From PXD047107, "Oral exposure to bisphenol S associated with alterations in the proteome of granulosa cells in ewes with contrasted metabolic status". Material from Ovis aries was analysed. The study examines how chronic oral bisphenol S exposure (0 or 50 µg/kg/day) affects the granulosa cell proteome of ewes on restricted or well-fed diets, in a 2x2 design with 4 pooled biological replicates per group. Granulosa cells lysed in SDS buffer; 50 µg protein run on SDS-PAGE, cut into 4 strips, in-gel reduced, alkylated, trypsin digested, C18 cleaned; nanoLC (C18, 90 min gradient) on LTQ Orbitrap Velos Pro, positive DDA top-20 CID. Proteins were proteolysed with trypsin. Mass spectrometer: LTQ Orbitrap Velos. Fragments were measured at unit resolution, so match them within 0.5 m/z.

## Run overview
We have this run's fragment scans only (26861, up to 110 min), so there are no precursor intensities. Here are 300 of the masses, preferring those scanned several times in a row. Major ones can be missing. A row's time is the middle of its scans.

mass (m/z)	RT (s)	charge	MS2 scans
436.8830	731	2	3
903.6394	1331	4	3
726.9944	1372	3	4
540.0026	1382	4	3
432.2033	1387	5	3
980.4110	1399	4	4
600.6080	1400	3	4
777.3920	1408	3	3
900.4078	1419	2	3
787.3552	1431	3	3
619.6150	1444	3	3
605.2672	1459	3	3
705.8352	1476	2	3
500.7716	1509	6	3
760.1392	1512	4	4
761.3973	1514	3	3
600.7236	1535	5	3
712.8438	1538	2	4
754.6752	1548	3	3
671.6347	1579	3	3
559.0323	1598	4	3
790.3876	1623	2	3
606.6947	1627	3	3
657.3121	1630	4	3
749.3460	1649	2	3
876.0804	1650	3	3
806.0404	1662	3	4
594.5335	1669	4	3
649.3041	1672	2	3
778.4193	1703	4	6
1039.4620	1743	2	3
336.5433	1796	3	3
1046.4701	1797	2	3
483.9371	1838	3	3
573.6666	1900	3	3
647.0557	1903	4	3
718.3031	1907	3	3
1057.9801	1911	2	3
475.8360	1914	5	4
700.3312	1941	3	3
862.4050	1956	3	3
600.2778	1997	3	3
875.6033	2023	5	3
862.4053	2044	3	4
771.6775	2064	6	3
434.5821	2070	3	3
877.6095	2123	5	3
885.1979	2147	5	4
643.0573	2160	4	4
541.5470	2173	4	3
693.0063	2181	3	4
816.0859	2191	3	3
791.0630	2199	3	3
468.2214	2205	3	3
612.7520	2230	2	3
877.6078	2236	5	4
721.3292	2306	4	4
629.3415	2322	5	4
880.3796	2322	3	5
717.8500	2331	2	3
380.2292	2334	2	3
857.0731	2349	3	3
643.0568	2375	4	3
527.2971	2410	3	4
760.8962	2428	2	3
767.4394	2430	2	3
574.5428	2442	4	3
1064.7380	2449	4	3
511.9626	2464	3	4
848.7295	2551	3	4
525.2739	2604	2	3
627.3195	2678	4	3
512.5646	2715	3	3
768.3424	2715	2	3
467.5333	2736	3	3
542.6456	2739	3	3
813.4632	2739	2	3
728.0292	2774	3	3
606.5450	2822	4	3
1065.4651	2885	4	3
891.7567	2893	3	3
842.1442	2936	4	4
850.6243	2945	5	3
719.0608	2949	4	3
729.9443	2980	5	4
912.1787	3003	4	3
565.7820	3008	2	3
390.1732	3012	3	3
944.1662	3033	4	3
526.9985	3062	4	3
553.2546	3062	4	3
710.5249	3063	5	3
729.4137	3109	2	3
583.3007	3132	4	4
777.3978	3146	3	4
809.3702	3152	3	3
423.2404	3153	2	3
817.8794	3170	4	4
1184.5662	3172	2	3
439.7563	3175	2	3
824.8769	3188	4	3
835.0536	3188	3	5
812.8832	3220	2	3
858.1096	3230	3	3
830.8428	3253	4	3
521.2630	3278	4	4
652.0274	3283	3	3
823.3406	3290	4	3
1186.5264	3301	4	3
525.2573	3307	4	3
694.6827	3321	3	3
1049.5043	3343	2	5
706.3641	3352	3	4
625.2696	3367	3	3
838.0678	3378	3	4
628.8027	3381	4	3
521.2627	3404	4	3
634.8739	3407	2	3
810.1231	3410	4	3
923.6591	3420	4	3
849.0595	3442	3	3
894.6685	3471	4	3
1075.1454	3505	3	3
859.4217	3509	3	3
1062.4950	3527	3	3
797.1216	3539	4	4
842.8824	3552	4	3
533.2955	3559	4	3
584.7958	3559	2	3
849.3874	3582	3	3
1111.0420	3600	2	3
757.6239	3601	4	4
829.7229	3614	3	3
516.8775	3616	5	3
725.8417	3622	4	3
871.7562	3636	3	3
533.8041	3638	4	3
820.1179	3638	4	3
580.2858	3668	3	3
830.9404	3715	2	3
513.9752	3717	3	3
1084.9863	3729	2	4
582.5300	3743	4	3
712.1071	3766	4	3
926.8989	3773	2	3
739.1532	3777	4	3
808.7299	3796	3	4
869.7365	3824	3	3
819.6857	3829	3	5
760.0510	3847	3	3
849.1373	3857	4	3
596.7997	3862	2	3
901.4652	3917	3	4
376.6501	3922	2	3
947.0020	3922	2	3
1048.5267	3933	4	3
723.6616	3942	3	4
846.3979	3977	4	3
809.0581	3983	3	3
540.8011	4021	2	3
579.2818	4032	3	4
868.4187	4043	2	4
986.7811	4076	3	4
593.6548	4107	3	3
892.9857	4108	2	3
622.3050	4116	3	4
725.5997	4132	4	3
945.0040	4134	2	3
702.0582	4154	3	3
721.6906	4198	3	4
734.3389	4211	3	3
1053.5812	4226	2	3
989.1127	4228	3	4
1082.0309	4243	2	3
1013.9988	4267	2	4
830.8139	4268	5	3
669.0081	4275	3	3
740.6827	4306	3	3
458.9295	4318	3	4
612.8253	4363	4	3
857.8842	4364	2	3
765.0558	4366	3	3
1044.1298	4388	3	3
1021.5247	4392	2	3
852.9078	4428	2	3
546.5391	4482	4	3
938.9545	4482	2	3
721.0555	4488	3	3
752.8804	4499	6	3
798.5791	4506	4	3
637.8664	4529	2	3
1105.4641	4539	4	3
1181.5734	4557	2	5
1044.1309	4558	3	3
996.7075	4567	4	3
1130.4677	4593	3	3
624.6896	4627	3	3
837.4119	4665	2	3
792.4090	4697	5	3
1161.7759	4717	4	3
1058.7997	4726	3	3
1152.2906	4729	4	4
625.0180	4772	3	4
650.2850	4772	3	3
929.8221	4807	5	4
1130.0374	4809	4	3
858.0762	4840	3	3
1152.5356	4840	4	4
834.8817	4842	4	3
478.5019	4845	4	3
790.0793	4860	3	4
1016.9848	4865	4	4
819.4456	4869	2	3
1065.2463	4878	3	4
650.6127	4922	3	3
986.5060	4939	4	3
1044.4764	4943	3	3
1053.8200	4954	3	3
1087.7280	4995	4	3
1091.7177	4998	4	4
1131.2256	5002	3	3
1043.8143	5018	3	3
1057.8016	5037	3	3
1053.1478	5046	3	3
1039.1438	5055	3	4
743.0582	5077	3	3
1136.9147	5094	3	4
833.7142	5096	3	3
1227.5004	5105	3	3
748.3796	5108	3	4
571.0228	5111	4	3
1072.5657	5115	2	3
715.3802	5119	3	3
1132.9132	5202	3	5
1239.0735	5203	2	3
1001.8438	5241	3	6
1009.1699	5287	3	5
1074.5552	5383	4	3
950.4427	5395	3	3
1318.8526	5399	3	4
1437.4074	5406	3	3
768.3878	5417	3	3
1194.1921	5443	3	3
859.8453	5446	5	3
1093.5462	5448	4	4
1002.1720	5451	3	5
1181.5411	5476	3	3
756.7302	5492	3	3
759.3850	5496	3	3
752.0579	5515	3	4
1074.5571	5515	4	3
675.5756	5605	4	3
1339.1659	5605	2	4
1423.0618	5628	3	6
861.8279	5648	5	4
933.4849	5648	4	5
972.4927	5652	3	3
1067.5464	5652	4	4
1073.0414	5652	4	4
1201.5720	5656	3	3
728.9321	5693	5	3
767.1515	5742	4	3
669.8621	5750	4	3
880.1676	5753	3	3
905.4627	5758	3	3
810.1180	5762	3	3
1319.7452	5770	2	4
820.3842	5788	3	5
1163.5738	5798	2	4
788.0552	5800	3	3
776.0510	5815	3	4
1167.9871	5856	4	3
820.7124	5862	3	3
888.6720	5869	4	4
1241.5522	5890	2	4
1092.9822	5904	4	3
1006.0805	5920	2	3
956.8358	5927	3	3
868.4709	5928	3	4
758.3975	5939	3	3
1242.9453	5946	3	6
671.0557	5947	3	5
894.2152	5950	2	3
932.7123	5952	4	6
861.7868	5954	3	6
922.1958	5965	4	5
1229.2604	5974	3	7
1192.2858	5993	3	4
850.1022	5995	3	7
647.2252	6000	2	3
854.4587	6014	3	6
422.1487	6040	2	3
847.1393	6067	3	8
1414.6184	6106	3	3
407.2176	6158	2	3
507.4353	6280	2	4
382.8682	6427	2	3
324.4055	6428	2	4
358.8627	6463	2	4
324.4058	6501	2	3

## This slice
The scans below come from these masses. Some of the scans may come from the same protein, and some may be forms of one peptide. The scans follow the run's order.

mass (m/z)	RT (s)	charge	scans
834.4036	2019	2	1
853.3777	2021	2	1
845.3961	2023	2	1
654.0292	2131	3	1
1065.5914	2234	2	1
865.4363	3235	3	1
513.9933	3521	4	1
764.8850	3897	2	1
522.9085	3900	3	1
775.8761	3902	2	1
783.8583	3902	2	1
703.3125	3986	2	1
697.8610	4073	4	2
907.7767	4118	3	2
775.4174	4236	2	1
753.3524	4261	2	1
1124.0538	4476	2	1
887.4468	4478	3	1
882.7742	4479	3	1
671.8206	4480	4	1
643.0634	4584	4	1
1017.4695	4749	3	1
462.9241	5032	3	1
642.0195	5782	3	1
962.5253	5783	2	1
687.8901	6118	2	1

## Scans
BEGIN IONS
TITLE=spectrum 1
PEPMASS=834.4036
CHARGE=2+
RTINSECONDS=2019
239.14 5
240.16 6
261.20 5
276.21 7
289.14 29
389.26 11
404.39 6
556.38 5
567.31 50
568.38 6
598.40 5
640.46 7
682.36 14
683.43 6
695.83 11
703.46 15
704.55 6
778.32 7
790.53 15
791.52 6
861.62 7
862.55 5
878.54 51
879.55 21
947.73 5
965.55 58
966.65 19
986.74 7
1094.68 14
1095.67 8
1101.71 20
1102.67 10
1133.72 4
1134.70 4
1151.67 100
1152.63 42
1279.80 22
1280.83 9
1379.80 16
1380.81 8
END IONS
Identified fragments:
261.20 → b2
289.14 → y3
389.26 → b3
404.39 → y4
556.38 → b5-H2O
567.31 → y5
568.38 → y5 M+1
640.46 → y12++
682.36 → y6
683.43 → y6 M+1
703.46 → b6
790.53 → b7
791.52 → b7 M+1
861.62 → y8-NH3
862.55 → y8-NH3 M+1
878.54 → y8
879.55 → y8 M+1
965.55 → y9
966.65 → y9 M+1
986.74 → b9
1094.68 → y10
1095.67 → y10 M+1
1101.71 → b10
1102.67 → b10 M+1
1133.72 → y11-H2O
1134.70 → y11-H2O M+1
1151.67 → y11
1152.63 → y11 M+1
1279.80 → y12
1280.83 → y12 M+1
1379.80 → b12
1380.81 → b12 M+1
Top candidate: IFQKGESPVDYDGGR [very high]
From: Protein disulfide-isomerase A6 (PDIA6, A0A6P3YI89)

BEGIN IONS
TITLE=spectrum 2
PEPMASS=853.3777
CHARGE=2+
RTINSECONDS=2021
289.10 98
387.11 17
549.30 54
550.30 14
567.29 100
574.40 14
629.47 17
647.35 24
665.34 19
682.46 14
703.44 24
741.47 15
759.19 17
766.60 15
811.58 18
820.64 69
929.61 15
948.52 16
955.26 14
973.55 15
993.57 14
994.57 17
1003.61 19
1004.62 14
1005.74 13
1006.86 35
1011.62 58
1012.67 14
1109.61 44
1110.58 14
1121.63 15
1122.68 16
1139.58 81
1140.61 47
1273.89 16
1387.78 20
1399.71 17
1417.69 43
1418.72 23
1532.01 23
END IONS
Identified fragments:
289.10 → y3
549.30 → y5-H2O
567.29 → y5
574.40 → b5
665.34 → y6-NH3
682.46 → y6
741.47 → b6
766.60 → b14++
948.52 → y9-NH3
1121.63 → b10-H2O
1139.58 → b10
1140.61 → b10 M+1
1399.71 → b12-H2O
1417.69 → b12
1418.72 → b12 M+1
Top candidate: IFQKGESPVDYDGGR plus a calcium ion in place of two protons (+37.947 Da), site not determined [low]
From: Protein disulfide-isomerase A6 (PDIA6, A0A6P3YI89), if the peptide is right

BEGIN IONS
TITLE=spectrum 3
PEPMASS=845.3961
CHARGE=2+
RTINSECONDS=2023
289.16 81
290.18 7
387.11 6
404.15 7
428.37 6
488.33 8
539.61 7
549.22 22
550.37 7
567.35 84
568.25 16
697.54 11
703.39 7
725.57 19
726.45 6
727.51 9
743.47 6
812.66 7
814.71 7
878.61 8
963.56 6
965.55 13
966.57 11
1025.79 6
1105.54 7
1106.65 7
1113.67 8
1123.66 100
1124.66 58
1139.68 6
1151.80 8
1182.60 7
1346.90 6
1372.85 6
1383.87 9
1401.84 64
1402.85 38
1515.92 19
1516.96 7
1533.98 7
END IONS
Identified fragments: no assignments
Top candidate: no peptide assigned

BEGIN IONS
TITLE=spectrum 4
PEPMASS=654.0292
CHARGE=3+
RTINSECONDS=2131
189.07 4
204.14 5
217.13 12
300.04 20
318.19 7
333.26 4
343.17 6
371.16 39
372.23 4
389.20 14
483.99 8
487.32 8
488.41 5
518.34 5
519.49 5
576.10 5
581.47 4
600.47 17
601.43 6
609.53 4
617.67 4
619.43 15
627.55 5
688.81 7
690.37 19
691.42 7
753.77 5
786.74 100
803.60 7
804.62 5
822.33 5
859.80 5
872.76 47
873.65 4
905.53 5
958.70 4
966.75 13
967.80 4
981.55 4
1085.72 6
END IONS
Identified fragments:
189.07 → a2
217.13 → b2
300.04 → b3-H2O
318.19 → b3
343.17 → y3
371.16 → b4-H2O
372.23 → b4-H2O M+1
389.20 → b4
483.99 → y9++
519.49 → y10++
619.43 → y19-H2O+++ or y19-NH3+++
786.74 → y16++
872.76 → y18++
905.53 → b10-H2O
966.75 → y9
967.80 → y9 M+1
Top candidate: SETAPVAPAVAPPAEKTPVK [high]
From: H1.2 linker histone, cluster member (H1-2, A0AC11B3Q2)

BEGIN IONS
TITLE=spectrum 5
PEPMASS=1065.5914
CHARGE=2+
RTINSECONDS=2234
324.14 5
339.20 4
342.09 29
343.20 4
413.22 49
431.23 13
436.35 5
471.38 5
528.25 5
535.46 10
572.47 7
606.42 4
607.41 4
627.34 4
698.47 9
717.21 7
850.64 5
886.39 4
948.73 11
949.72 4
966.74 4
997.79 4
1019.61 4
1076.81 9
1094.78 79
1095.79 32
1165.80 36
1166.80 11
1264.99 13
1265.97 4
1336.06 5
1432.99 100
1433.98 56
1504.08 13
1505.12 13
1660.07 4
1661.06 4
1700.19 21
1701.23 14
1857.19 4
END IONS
Identified fragments:
342.09 → b3-H2O
413.22 → b4-H2O
431.23 → b4
471.38 → y4
528.25 → b5
572.47 → y5
627.34 → b6
698.47 → b7
717.21 → y14++
850.64 → y17++
886.39 → y18++
997.79 → y9
1019.61 → b11-NH3
1076.81 → y10-H2O
1094.78 → y10
1095.79 → y10 M+1
1165.80 → y11
1166.80 → y11 M+1
1264.99 → y12
1265.97 → y12 M+1
1336.06 → y13
1432.99 → y14
1433.98 → y14 M+1
1504.08 → y15
1505.12 → y15 M+1
1660.07 → b17
1661.06 → b17 M+1
1700.19 → y17
1701.23 → y17 M+1
Top candidate: [+42.0106]-SETAPVAPAVAPPAEKTPVKK [very high]
From: H1.2 linker histone, cluster member (H1-2, A0AC11B3Q2)

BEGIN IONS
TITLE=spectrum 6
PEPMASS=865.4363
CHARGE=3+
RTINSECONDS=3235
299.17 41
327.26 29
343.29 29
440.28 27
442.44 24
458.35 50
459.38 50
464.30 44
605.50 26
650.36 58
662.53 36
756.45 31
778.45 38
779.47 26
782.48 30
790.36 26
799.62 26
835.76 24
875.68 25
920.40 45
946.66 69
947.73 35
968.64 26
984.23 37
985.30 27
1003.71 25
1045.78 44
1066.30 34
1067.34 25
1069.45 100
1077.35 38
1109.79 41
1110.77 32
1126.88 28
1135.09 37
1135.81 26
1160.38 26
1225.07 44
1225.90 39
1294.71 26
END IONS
Identified fragments: no assignments
Top candidate: unassigned

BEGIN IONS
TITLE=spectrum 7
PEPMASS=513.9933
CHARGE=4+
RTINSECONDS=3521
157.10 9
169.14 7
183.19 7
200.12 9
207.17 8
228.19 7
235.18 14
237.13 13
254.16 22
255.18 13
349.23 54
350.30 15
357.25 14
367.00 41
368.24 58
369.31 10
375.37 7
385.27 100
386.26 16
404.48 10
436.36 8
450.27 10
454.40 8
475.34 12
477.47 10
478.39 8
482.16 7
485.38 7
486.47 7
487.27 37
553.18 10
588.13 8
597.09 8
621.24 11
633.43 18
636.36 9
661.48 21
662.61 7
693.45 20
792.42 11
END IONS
Identified fragments:
200.12 → a2
228.19 → b2
357.25 → b3
367.00 → y6++
436.36 → b4-H2O
454.40 → b4
482.16 → y8++
487.27 → y4-H2O
553.18 → y10++
597.09 → b11++
621.24 → b5
633.43 → y5
661.48 → b12++
Top candidate: NLEPEWAAAATEVKEQTK plus a calcium ion in place of two protons (+37.947 Da), site not determined [high]
From: Protein disulfide-isomerase A6 (PDIA6, A0A6P3YI89)

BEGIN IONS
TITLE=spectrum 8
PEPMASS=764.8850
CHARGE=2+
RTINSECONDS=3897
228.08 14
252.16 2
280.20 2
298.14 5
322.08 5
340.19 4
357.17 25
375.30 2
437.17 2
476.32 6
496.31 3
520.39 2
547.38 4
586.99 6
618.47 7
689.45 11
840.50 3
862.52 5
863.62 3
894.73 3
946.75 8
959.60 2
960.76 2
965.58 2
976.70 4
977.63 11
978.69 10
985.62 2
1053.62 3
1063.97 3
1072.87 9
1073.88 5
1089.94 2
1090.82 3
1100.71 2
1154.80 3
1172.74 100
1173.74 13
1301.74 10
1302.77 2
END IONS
Identified fragments:
340.19 → b3-NH3
357.17 → b3
375.30 → y3
476.32 → y4
547.38 → y5
586.99 → y11++
618.47 → y6
689.45 → y7
840.50 → b7
965.58 → b9-NH3
1053.62 → b10
1172.74 → y11
1173.74 → y11 M+1
1301.74 → y12
1302.77 → y12 M+1
Top candidate: NLEPEWAAAATEVK [very high]
From: Protein disulfide-isomerase A6 (PDIA6, A0A6P3YI89)

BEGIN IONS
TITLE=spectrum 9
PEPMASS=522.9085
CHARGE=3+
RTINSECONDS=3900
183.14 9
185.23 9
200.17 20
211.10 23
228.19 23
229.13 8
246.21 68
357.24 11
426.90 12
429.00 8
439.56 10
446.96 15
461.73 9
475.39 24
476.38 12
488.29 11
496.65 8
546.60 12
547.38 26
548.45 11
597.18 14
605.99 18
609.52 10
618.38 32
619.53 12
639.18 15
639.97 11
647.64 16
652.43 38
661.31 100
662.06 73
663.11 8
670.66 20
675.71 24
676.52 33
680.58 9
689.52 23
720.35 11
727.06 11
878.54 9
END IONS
Relative to scan 8, this peptide measures about 37.95 Da heavier. Shared peaks include scan 8's y5, y6 and y7.
Identified fragments:
200.17 → a2
228.19 → b2
246.21 → y2
357.24 → y3-H2O
475.39 → b8++
546.60 → b10++
547.38 → y5
548.45 → y5 M+1
618.38 → y6
619.53 → y6 M+1
652.43 → b12-H2O++
661.31 → b12++
670.66 → y12++
689.52 → y7
727.06 → y13++
Top candidate: NLEPEWAAAATEVK with a calcium ion in place of two protons (+37.947 Da); the site is not settled [high]
From: Protein disulfide-isomerase A6 (PDIA6, A0A6P3YI89)

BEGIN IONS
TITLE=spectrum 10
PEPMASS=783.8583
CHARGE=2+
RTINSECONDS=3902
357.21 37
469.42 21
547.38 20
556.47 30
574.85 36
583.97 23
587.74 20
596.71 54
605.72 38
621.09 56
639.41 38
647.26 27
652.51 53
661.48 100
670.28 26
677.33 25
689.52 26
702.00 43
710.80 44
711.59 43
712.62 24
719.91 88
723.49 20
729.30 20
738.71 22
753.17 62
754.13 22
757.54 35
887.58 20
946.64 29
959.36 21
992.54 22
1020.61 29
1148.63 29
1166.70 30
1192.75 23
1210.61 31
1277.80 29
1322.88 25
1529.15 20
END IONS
Identified fragments: no assignments
Top candidate: none found

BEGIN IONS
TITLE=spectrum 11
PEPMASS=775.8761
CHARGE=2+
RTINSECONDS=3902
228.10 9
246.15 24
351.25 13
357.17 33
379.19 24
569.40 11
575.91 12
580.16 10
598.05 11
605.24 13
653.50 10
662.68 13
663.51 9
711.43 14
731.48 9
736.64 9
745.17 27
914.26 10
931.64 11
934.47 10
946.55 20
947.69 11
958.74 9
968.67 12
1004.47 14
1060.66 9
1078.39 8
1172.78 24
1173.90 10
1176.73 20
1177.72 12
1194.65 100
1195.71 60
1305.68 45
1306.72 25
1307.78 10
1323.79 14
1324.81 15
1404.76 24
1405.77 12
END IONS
Against scan 8, this peptide measures about 21.98 Da heavier. The peaks in common include that scan's y11. Moved by the same mass: that scan's b3 to 379.19, y12 to 1323.79.
Identified fragments:
228.10 → b2
246.15 → y2
351.25 → a3
357.17 → y3-H2O
379.19 → b3
605.24 → b5
662.68 → y12++
946.55 → y9
947.69 → y9 M+1
1004.47 → b9
1172.78 → y11
1173.90 → y11 M+1
1176.73 → b11
1177.72 → b11 M+1
1305.68 → b12
1306.72 → b12 M+1
1323.79 → y12
1404.76 → b13
1405.77 → b13 M+1
Top candidate: NLEPEWAAAATEVK and a sodium ion in place of a proton (+21.982 Da), position not fixed by the fragments [high]
From: Protein disulfide-isomerase A6 (PDIA6, A0A6P3YI89)

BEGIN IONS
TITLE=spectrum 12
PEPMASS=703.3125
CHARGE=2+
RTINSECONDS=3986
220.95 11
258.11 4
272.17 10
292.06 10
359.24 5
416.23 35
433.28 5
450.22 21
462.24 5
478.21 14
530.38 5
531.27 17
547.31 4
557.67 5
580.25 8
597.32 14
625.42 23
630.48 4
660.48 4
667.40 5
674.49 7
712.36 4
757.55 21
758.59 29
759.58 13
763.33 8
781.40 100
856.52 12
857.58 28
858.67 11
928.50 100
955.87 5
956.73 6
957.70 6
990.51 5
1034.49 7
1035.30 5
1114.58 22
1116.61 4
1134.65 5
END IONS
Identified fragments:
220.95 → b2
272.17 → y2
292.06 → b3
359.24 → y3
416.23 → y4
450.22 → a4
478.21 → b4
531.27 → y5
557.67 → y9++
597.32 → a5
625.42 → b5
712.36 → b6
763.33 → y7-H2O
781.40 → y7
928.50 → y8
990.51 → b8
1114.58 → y9
1116.61 → b10-H2O
1134.65 → b10
Top candidate: YGAWFSYDGSPR [very high]
From: Phospholipase B domain containing 2 (PLBD2, A0AC11BU50)

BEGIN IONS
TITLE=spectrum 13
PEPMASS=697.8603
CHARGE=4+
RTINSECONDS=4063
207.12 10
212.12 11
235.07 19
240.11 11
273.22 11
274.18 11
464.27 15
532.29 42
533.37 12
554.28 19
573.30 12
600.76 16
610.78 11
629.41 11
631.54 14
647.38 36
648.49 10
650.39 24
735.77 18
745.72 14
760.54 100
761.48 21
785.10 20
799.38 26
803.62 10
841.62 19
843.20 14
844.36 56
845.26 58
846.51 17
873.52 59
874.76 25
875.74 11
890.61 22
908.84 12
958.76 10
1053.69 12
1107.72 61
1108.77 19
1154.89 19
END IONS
Identified fragments:
212.12 → b2-H2O
464.27 → b7++ or y14+++
532.29 → y6
554.28 → y11++
600.76 → b9++
610.78 → y12++
629.41 → y7-H2O
647.38 → y7
648.49 → y7 M+1
650.39 → b10++
735.77 → b12++
745.72 → y15++
760.54 → y8
761.48 → y8 M+1
785.10 → b13++
799.38 → b6
841.62 → b14++
873.52 → y9
958.76 → b16++
1107.72 → y11
1108.77 → y11 M+1
Top candidate: KTC[+57.0215]E[+14.0157]EHQLC[+57.0215]VVAVLPHILDTGAAGR [low] / KTC[+57.0215]EE[+14.0157]HQLC[+57.0215]VVAVLPHILDTGAAGR [very low] / K[+14.0157]TC[+57.0215]EEHQLC[+57.0215]VVAVLPHILDTGAAGR [very low]
From: Protein disulfide-isomerase A6 (PDIA6, A0A6P3YI89)

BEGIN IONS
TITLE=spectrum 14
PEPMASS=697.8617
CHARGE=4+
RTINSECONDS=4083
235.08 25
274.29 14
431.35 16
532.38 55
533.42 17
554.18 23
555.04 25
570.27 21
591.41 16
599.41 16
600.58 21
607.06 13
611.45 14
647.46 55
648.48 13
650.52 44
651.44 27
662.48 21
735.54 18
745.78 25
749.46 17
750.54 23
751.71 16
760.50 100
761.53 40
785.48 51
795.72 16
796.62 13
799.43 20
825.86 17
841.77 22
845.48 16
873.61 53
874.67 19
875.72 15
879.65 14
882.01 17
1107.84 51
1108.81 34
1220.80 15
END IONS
Identified fragments:
431.35 → y5
532.38 → y6
533.42 → y6 M+1
647.46 → y7
650.52 → b10++
735.54 → b12++
745.78 → y15++
760.50 → y8
761.53 → y8 M+1
785.48 → b6
841.77 → b14++
873.61 → y9
874.67 → y9 M+1
1107.84 → y11
1108.81 → y11 M+1
1220.80 → y12
Top candidate: KTC[+57.0215]EEHQLC[+71.0371]VVAVLPHILDTGAAGR [high]
From: Protein disulfide-isomerase A6 (PDIA6, A0A6P3YI89)

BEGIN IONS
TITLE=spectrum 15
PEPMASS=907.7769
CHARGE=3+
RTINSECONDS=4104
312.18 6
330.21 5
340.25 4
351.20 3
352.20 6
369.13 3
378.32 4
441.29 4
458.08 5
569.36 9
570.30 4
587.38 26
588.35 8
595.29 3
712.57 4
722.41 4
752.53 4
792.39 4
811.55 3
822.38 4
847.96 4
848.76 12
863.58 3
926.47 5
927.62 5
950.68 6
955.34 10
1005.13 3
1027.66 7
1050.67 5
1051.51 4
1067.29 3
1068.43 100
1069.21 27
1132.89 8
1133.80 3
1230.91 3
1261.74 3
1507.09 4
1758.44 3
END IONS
Identified fragments:
312.18 → b3-H2O
330.21 → b3
378.32 → y4
441.29 → b4-NH3
569.36 → b5-H2O
587.38 → b5
588.35 → b5 M+1
712.57 → y20+++
722.41 → y7
847.96 → y16++
926.47 → b8
950.68 → y9
955.34 → y18++
1027.66 → b9
1068.43 → y20++
1132.89 → y21++
1507.09 → y14
Top candidate: AEEQEPELTSTPNFVVEVTKDGSSK [high]
From: Complement component 1 Q subcomponent-binding protein, mitochondrial (JEQ12_003153, A0A6P3E7T3)

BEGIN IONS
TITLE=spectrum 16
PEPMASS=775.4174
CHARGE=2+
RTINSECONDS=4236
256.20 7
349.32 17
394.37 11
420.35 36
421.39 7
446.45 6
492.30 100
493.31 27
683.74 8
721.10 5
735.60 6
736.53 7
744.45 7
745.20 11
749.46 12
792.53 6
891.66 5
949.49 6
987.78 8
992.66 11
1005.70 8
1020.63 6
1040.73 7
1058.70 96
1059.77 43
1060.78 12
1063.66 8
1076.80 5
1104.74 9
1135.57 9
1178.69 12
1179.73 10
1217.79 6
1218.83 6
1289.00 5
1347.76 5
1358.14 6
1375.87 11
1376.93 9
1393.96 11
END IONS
Identified fragments:
256.20 → b3
394.37 → y7++
446.45 → y4
492.30 → b5
493.31 → b5 M+1
683.74 → y13++
735.60 → a8
987.78 → y9
1005.70 → b10
1040.73 → y10-H2O
1058.70 → y10
1059.77 → y10 M+1
1076.80 → a11
1104.74 → b11
1178.69 → y11-NH3
1179.73 → y11-NH3 M+1
1217.79 → b12
1289.00 → b13
1375.87 → b14
1376.93 → b14 M+1
Top candidate: LAAVDATVNQVLASR with a sodium ion in place of a proton (+21.982 Da) (unlocalised) [high]
From: Protein disulfide-isomerase A6 (PDIA6, A0A6P3YI89)

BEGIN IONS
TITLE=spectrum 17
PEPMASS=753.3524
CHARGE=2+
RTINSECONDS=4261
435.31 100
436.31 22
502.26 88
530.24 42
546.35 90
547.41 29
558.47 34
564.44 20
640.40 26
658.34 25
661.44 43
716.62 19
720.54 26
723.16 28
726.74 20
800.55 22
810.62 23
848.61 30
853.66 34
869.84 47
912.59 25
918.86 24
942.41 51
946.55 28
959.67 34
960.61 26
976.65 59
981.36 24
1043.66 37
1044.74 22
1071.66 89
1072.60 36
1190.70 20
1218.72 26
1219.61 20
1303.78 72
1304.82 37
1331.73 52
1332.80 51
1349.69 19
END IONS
Identified fragments:
435.31 → y3
436.31 → y3 M+1
530.24 → b5
564.44 → y4
640.40 → b6-H2O
658.34 → b6
800.55 → a8
810.62 → b8-H2O
848.61 → y7
942.41 → b9
976.65 → y8
1071.66 → b10
1072.60 → b10 M+1
1190.70 → a11
1218.72 → b11
1219.61 → b11 M+1
1331.73 → b12
1332.80 → b12 M+1
Top candidate: GSFSEQGINEFLR with a sodium ion in place of a proton (+21.982 Da); the site is not settled [high]
From: Protein disulfide-isomerase A6 (PDIA6, A0A6P3YI89)

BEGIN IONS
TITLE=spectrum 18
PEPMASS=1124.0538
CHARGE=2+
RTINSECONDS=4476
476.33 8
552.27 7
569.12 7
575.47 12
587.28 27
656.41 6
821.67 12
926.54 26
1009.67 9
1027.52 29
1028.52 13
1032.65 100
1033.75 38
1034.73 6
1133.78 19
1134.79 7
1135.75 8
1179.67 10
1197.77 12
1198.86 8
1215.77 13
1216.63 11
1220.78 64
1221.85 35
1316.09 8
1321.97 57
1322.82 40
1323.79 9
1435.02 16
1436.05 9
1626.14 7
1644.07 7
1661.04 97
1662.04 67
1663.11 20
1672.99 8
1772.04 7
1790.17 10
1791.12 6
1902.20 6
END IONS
Relative to scan 15, this peptide measures about 474.22 Da lighter. Shared peaks include scan 15's b5, b8 and b9. Shifted by that mass: scan 15's y9 to 476.33 (y4 here), y14 to 1032.65 (y9 here).
Identified fragments:
476.33 → y4
569.12 → b5-H2O
575.47 → y5
587.28 → b5
821.67 → y7
926.54 → b8
1009.67 → b9-H2O
1027.52 → b9
1028.52 → b9 M+1
1032.65 → y9
1033.75 → y9 M+1
1133.78 → y10
1134.79 → y10 M+1
1197.77 → b11-H2O
1198.86 → b11-H2O M+1
1215.77 → b11
1216.63 → b11 M+1
1220.78 → y11
1221.85 → y11 M+1
1321.97 → y12
1322.82 → y12 M+1
1435.02 → y13
1436.05 → y13 M+1
1644.07 → y15-NH3
1661.04 → y15
1662.04 → y15 M+1
1672.99 → b15
1790.17 → y16
1791.12 → y16 M+1
Top candidate: AEEQEPELTSTPNFVVEVTK [very high]
From: Complement component 1 Q subcomponent-binding protein, mitochondrial (JEQ12_003153, A0A6P3E7T3)

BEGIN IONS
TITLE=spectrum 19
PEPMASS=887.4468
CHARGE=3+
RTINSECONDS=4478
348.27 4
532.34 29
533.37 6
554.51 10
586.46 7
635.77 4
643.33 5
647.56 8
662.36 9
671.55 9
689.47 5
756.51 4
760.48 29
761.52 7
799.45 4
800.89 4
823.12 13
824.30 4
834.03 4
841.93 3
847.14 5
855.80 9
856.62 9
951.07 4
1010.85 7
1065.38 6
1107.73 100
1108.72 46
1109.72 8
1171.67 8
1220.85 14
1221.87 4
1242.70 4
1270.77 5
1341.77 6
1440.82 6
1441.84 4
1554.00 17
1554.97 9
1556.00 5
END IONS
Identified fragments:
532.34 → y6
533.37 → y6 M+1
554.51 → y11++
586.46 → b9++
643.33 → a5
647.56 → y7
671.55 → b5 or b11++
760.48 → y8
761.52 → y8 M+1
799.45 → b6
800.89 → y22+++
855.80 → y9-H2O
856.62 → y9-NH3
951.07 → b16++
1010.85 → y10
1065.38 → b18++
1107.73 → y11
1108.72 → y11 M+1
1171.67 → b9
1220.85 → y12
1221.87 → y12 M+1
1242.70 → a10
1270.77 → b10
1341.77 → b11
1440.82 → b12
1441.84 → b12 M+1
1554.00 → b13
1554.97 → b13 M+1
Top candidate: TC[+57.0215]EE[+14.0157]HQLC[+57.0215]VVAVLPHILDTGAAGR [very low] / TC[+57.0215]E[+14.0157]EHQLC[+57.0215]VVAVLPHILDTGAAGR [very low]
From: Protein disulfide-isomerase A6 (PDIA6, A0A6P3YI89), if the peptide is right

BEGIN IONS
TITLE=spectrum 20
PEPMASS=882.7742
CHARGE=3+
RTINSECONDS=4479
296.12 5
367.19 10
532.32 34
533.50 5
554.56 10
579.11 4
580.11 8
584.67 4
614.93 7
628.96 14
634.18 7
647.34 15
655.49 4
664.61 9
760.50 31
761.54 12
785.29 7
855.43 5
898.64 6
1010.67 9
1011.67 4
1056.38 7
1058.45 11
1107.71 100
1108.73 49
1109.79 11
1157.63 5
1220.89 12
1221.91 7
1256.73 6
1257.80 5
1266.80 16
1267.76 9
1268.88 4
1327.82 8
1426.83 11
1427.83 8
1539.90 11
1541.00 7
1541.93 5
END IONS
Compared with scan 14, the neutral mass is about 142.12 Da lighter. Shared peaks include scan 14's y6, y7, y8, y11 and y12. Shifted by that mass, divided by the ion's charge: scan 14's b12++ to 664.61 (b11++ here).
Identified fragments:
532.32 → y6
533.50 → y6 M+1
554.56 → y11++
628.96 → b10++
647.34 → y7
664.61 → b11++
760.50 → y8
761.54 → y8 M+1
785.29 → b6
855.43 → y9-H2O
898.64 → b7
1010.67 → y10
1011.67 → y10 M+1
1058.45 → b8 or b18++
1107.71 → y11
1157.63 → b9
1220.89 → y12
1221.91 → y12 M+1
1256.73 → b10
1257.80 → b10 M+1
1327.82 → b11
1426.83 → b12
1427.83 → b12 M+1
1539.90 → b13
1541.00 → b13 M+1
Top candidate: TC[+57.0215]EEHQLC[+57.0215]VVAVLPHILDTGAAGR [very high]
From: Protein disulfide-isomerase A6 (PDIA6, A0A6P3YI89)

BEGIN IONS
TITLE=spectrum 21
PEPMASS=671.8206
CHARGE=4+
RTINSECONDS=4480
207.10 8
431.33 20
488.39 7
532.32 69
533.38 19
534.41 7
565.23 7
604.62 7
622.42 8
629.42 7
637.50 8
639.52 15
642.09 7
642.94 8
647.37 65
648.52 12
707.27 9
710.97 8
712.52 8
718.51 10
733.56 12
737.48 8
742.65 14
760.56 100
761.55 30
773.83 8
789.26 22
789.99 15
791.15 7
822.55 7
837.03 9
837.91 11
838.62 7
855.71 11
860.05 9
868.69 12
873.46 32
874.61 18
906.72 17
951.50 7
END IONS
Identified fragments:
431.33 → y5
532.32 → y6
533.38 → y6 M+1
629.42 → y7-H2O
647.37 → y7
648.52 → y7 M+1
718.51 → b18+++
760.56 → y8
761.55 → y8 M+1
837.91 → b14++
873.46 → y9
874.61 → y9 M+1
906.72 → b15++
Top candidate: TC[+57.0215]EEHQLC[+57.0215]VVAVLPHILDTGAAGR with a calcium ion in place of two protons (+37.947 Da) (unlocalised) [low]
From: Protein disulfide-isomerase A6 (PDIA6, A0A6P3YI89), if the peptide is right

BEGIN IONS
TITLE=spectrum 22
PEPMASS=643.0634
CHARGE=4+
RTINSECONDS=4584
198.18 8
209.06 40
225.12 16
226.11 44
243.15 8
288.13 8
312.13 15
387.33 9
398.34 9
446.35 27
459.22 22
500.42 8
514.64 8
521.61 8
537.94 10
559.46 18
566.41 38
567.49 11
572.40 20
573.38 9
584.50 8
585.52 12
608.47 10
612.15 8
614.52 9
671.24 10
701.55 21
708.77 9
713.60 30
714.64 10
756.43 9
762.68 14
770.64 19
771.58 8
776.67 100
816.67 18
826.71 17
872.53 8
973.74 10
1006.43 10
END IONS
Identified fragments: no assignments
Top candidate: no reliable match

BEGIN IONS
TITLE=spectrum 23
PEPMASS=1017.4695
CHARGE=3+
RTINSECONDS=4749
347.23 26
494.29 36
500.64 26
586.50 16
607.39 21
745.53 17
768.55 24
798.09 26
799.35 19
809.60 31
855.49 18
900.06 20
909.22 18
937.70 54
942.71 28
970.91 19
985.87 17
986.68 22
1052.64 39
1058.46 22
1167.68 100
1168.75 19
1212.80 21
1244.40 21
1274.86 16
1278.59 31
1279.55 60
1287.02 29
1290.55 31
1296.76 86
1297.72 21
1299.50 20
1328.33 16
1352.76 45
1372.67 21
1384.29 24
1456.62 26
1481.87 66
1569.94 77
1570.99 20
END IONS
Identified fragments: no assignments
Top candidate: no reliable match

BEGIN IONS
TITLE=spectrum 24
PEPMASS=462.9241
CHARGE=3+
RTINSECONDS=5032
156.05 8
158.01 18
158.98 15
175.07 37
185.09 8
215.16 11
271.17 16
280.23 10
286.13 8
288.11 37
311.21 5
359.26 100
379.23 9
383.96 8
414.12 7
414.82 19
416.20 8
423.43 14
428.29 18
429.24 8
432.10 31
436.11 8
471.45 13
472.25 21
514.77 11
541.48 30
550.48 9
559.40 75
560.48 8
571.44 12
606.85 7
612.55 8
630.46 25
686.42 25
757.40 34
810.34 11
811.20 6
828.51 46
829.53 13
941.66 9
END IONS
Identified fragments:
175.07 → y1
280.23 → y5++
288.11 → y2 or b3
359.26 → y3 or b4
379.23 → b8++
414.82 → b9++
428.29 → y4-H2O
471.45 → b10++
472.25 → b5
514.77 → b11++ or y10++
541.48 → b12-H2O++ or y11-H2O++
550.48 → y11++ or b12++
559.40 → y5
560.48 → y5 M+1
571.44 → b6
606.85 → b13++
612.55 → y6-H2O
630.46 → y6
686.42 → b7
757.40 → b8
810.34 → b9-H2O
811.20 → b9-H2O M+1
828.51 → b9
829.53 → b9 M+1
941.66 → b10
Top candidate: TGEAIVDAALSALR [very high]
From: Protein disulfide-isomerase A6 (PDIA6, A0A6P3YI89)

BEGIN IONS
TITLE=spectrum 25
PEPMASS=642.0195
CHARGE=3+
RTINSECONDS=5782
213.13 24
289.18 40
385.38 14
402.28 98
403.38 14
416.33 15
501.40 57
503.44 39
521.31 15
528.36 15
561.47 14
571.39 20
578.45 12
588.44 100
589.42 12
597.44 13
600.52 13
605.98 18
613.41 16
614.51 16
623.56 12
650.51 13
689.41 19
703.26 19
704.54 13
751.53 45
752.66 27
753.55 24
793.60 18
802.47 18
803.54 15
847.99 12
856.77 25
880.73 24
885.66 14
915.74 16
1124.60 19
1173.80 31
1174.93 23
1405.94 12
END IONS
Identified fragments:
213.13 → b2
289.18 → y2
385.38 → y3-NH3
402.28 → y3
403.38 → y3 M+1
501.40 → y4
571.39 → y5-NH3 or b5-NH3
578.45 → b10-H2O++
588.44 → y5 or b5
689.41 → b6
751.53 → y6
752.66 → y6 M+1
802.47 → b7
856.77 → y14++
880.73 → y7
915.74 → b8
1173.80 → b10
1174.93 → b10 M+1
Top candidate: IVLFDTLLEEYSVLNR [very high]
From: Zinc metallopeptidase STE24 (ZMPSTE24, A0AC11CR68)

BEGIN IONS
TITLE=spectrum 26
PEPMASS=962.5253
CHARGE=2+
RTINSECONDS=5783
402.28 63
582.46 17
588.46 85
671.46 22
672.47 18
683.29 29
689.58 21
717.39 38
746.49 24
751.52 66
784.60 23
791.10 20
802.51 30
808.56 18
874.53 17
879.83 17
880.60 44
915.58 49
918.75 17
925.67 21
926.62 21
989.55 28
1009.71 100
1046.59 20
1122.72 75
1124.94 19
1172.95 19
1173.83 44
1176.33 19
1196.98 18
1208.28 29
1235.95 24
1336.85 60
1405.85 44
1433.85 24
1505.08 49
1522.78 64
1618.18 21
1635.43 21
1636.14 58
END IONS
The same neutral mass as scan 25, in a different charge state and at about the same time. Shared peaks include scan 25's b6, b7, b8, b10, y3, y6 and y7.
Identified fragments:
402.28 → y3
588.46 → y5 or b5
671.46 → b6-H2O
689.58 → b6
751.52 → y6
784.60 → b7-H2O
791.10 → y13-H2O++
802.51 → b7
880.60 → y7
915.58 → b8
1009.71 → y8
1122.72 → y9
1173.83 → b10
1235.95 → y10
1336.85 → y11
1405.85 → b12-H2O
1433.85 → y12-H2O
1522.78 → b13
1618.18 → b14-H2O
1636.14 → b14
Top candidate: IVLFDTLLEEYSVLNR [very high]
From: Zinc metallopeptidase STE24 (ZMPSTE24, A0AC11CR68)

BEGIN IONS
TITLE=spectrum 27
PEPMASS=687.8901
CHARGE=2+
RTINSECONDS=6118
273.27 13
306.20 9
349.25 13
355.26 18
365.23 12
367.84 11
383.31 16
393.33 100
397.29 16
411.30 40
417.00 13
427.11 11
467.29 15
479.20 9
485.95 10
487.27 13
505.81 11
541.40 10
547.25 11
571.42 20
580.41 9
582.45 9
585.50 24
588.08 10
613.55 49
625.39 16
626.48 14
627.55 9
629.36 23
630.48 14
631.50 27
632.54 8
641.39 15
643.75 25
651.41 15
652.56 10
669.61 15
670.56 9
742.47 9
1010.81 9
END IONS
Identified fragments: no assignments
Top candidate: unassigned

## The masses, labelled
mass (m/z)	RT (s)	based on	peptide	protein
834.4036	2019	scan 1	IFQKGESPVDYDGGR	PDIA6
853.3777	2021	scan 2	IFQKGESPVDYDGGR with a calcium ion in place of two protons (+37.947 Da) (unlocalised) (only a guess)	PDIA6, if the peptide is right
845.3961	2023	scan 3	no label	-
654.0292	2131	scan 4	SETAPVAPAVAPPAEKTPVK	H1-2
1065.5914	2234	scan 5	[+42.0106]-SETAPVAPAVAPPAEKTPVKK	H1-2
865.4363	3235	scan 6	no label	-
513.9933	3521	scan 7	NLEPEWAAAATEVKEQTK with a calcium ion in place of two protons (+37.947 Da) (unlocalised)	PDIA6
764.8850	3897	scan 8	NLEPEWAAAATEVK	PDIA6
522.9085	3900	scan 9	NLEPEWAAAATEVK plus a calcium ion in place of two protons (+37.947 Da), site not determined	PDIA6
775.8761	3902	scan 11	NLEPEWAAAATEVK and a sodium ion in place of a proton (+21.982 Da), position not fixed by the fragments	PDIA6
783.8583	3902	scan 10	no label	-
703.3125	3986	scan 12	YGAWFSYDGSPR	PLBD2
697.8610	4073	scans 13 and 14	KTC[+57.0215]EEHQLC[+71.0371]VVAVLPHILDTGAAGR	PDIA6
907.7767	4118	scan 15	AEEQEPELTSTPNFVVEVTKDGSSK	Complement component 1 Q subcomponent-binding protein, mitochondrial (A0A6P3E7T3)
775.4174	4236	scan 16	LAAVDATVNQVLASR + a sodium ion in place of a proton (+21.982 Da) (site open)	PDIA6
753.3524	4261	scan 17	GSFSEQGINEFLR + a sodium ion in place of a proton (+21.982 Da) (site open)	PDIA6
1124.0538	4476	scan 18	AEEQEPELTSTPNFVVEVTK	Complement component 1 Q subcomponent-binding protein, mitochondrial (A0A6P3E7T3)
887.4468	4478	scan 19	TC[+57.0215]EE[+14.0157]HQLC[+57.0215]VVAVLPHILDTGAAGR (only a guess)	PDIA6, if the peptide is right
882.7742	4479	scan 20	TC[+57.0215]EEHQLC[+57.0215]VVAVLPHILDTGAAGR	PDIA6
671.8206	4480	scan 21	TC[+57.0215]EEHQLC[+57.0215]VVAVLPHILDTGAAGR plus a calcium ion in place of two protons (+37.947 Da), site not determined (only a guess)	PDIA6, if the peptide is right
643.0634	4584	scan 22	no label	-
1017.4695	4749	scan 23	no label	-
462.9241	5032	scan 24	TGEAIVDAALSALR	PDIA6
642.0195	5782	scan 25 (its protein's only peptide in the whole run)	IVLFDTLLEEYSVLNR	ZMPSTE24 (rests on one peptide)
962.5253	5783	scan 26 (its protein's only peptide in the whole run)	IVLFDTLLEEYSVLNR	ZMPSTE24 (rests on one peptide)
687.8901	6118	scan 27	no label	-

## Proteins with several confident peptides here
- Scans 1, 7, 8, 9, 11, 13, 14, 16, 17, 20 and 24: 8 peptides of Protein disulfide-isomerase A6 (PDIA6, A0A6P3YI89). These scans cover residues 119-132, 195-212, 217-231, 242-256, 289-313 and 374-386 of its 440 residues. Scans 2, 19 and 21 may belong here too.
- Scans 4 and 5: 2 peptides of H1.2 linker histone, cluster member (H1-2, A0AC11B3Q2). These scans cover residues 2-22 of its 229 residues.
- Scans 15 and 18: 2 peptides of Complement component 1 Q subcomponent-binding protein, mitochondrial (JEQ12_003153, A0A6P3E7T3). These scans cover residues 153-177 of its 278 residues.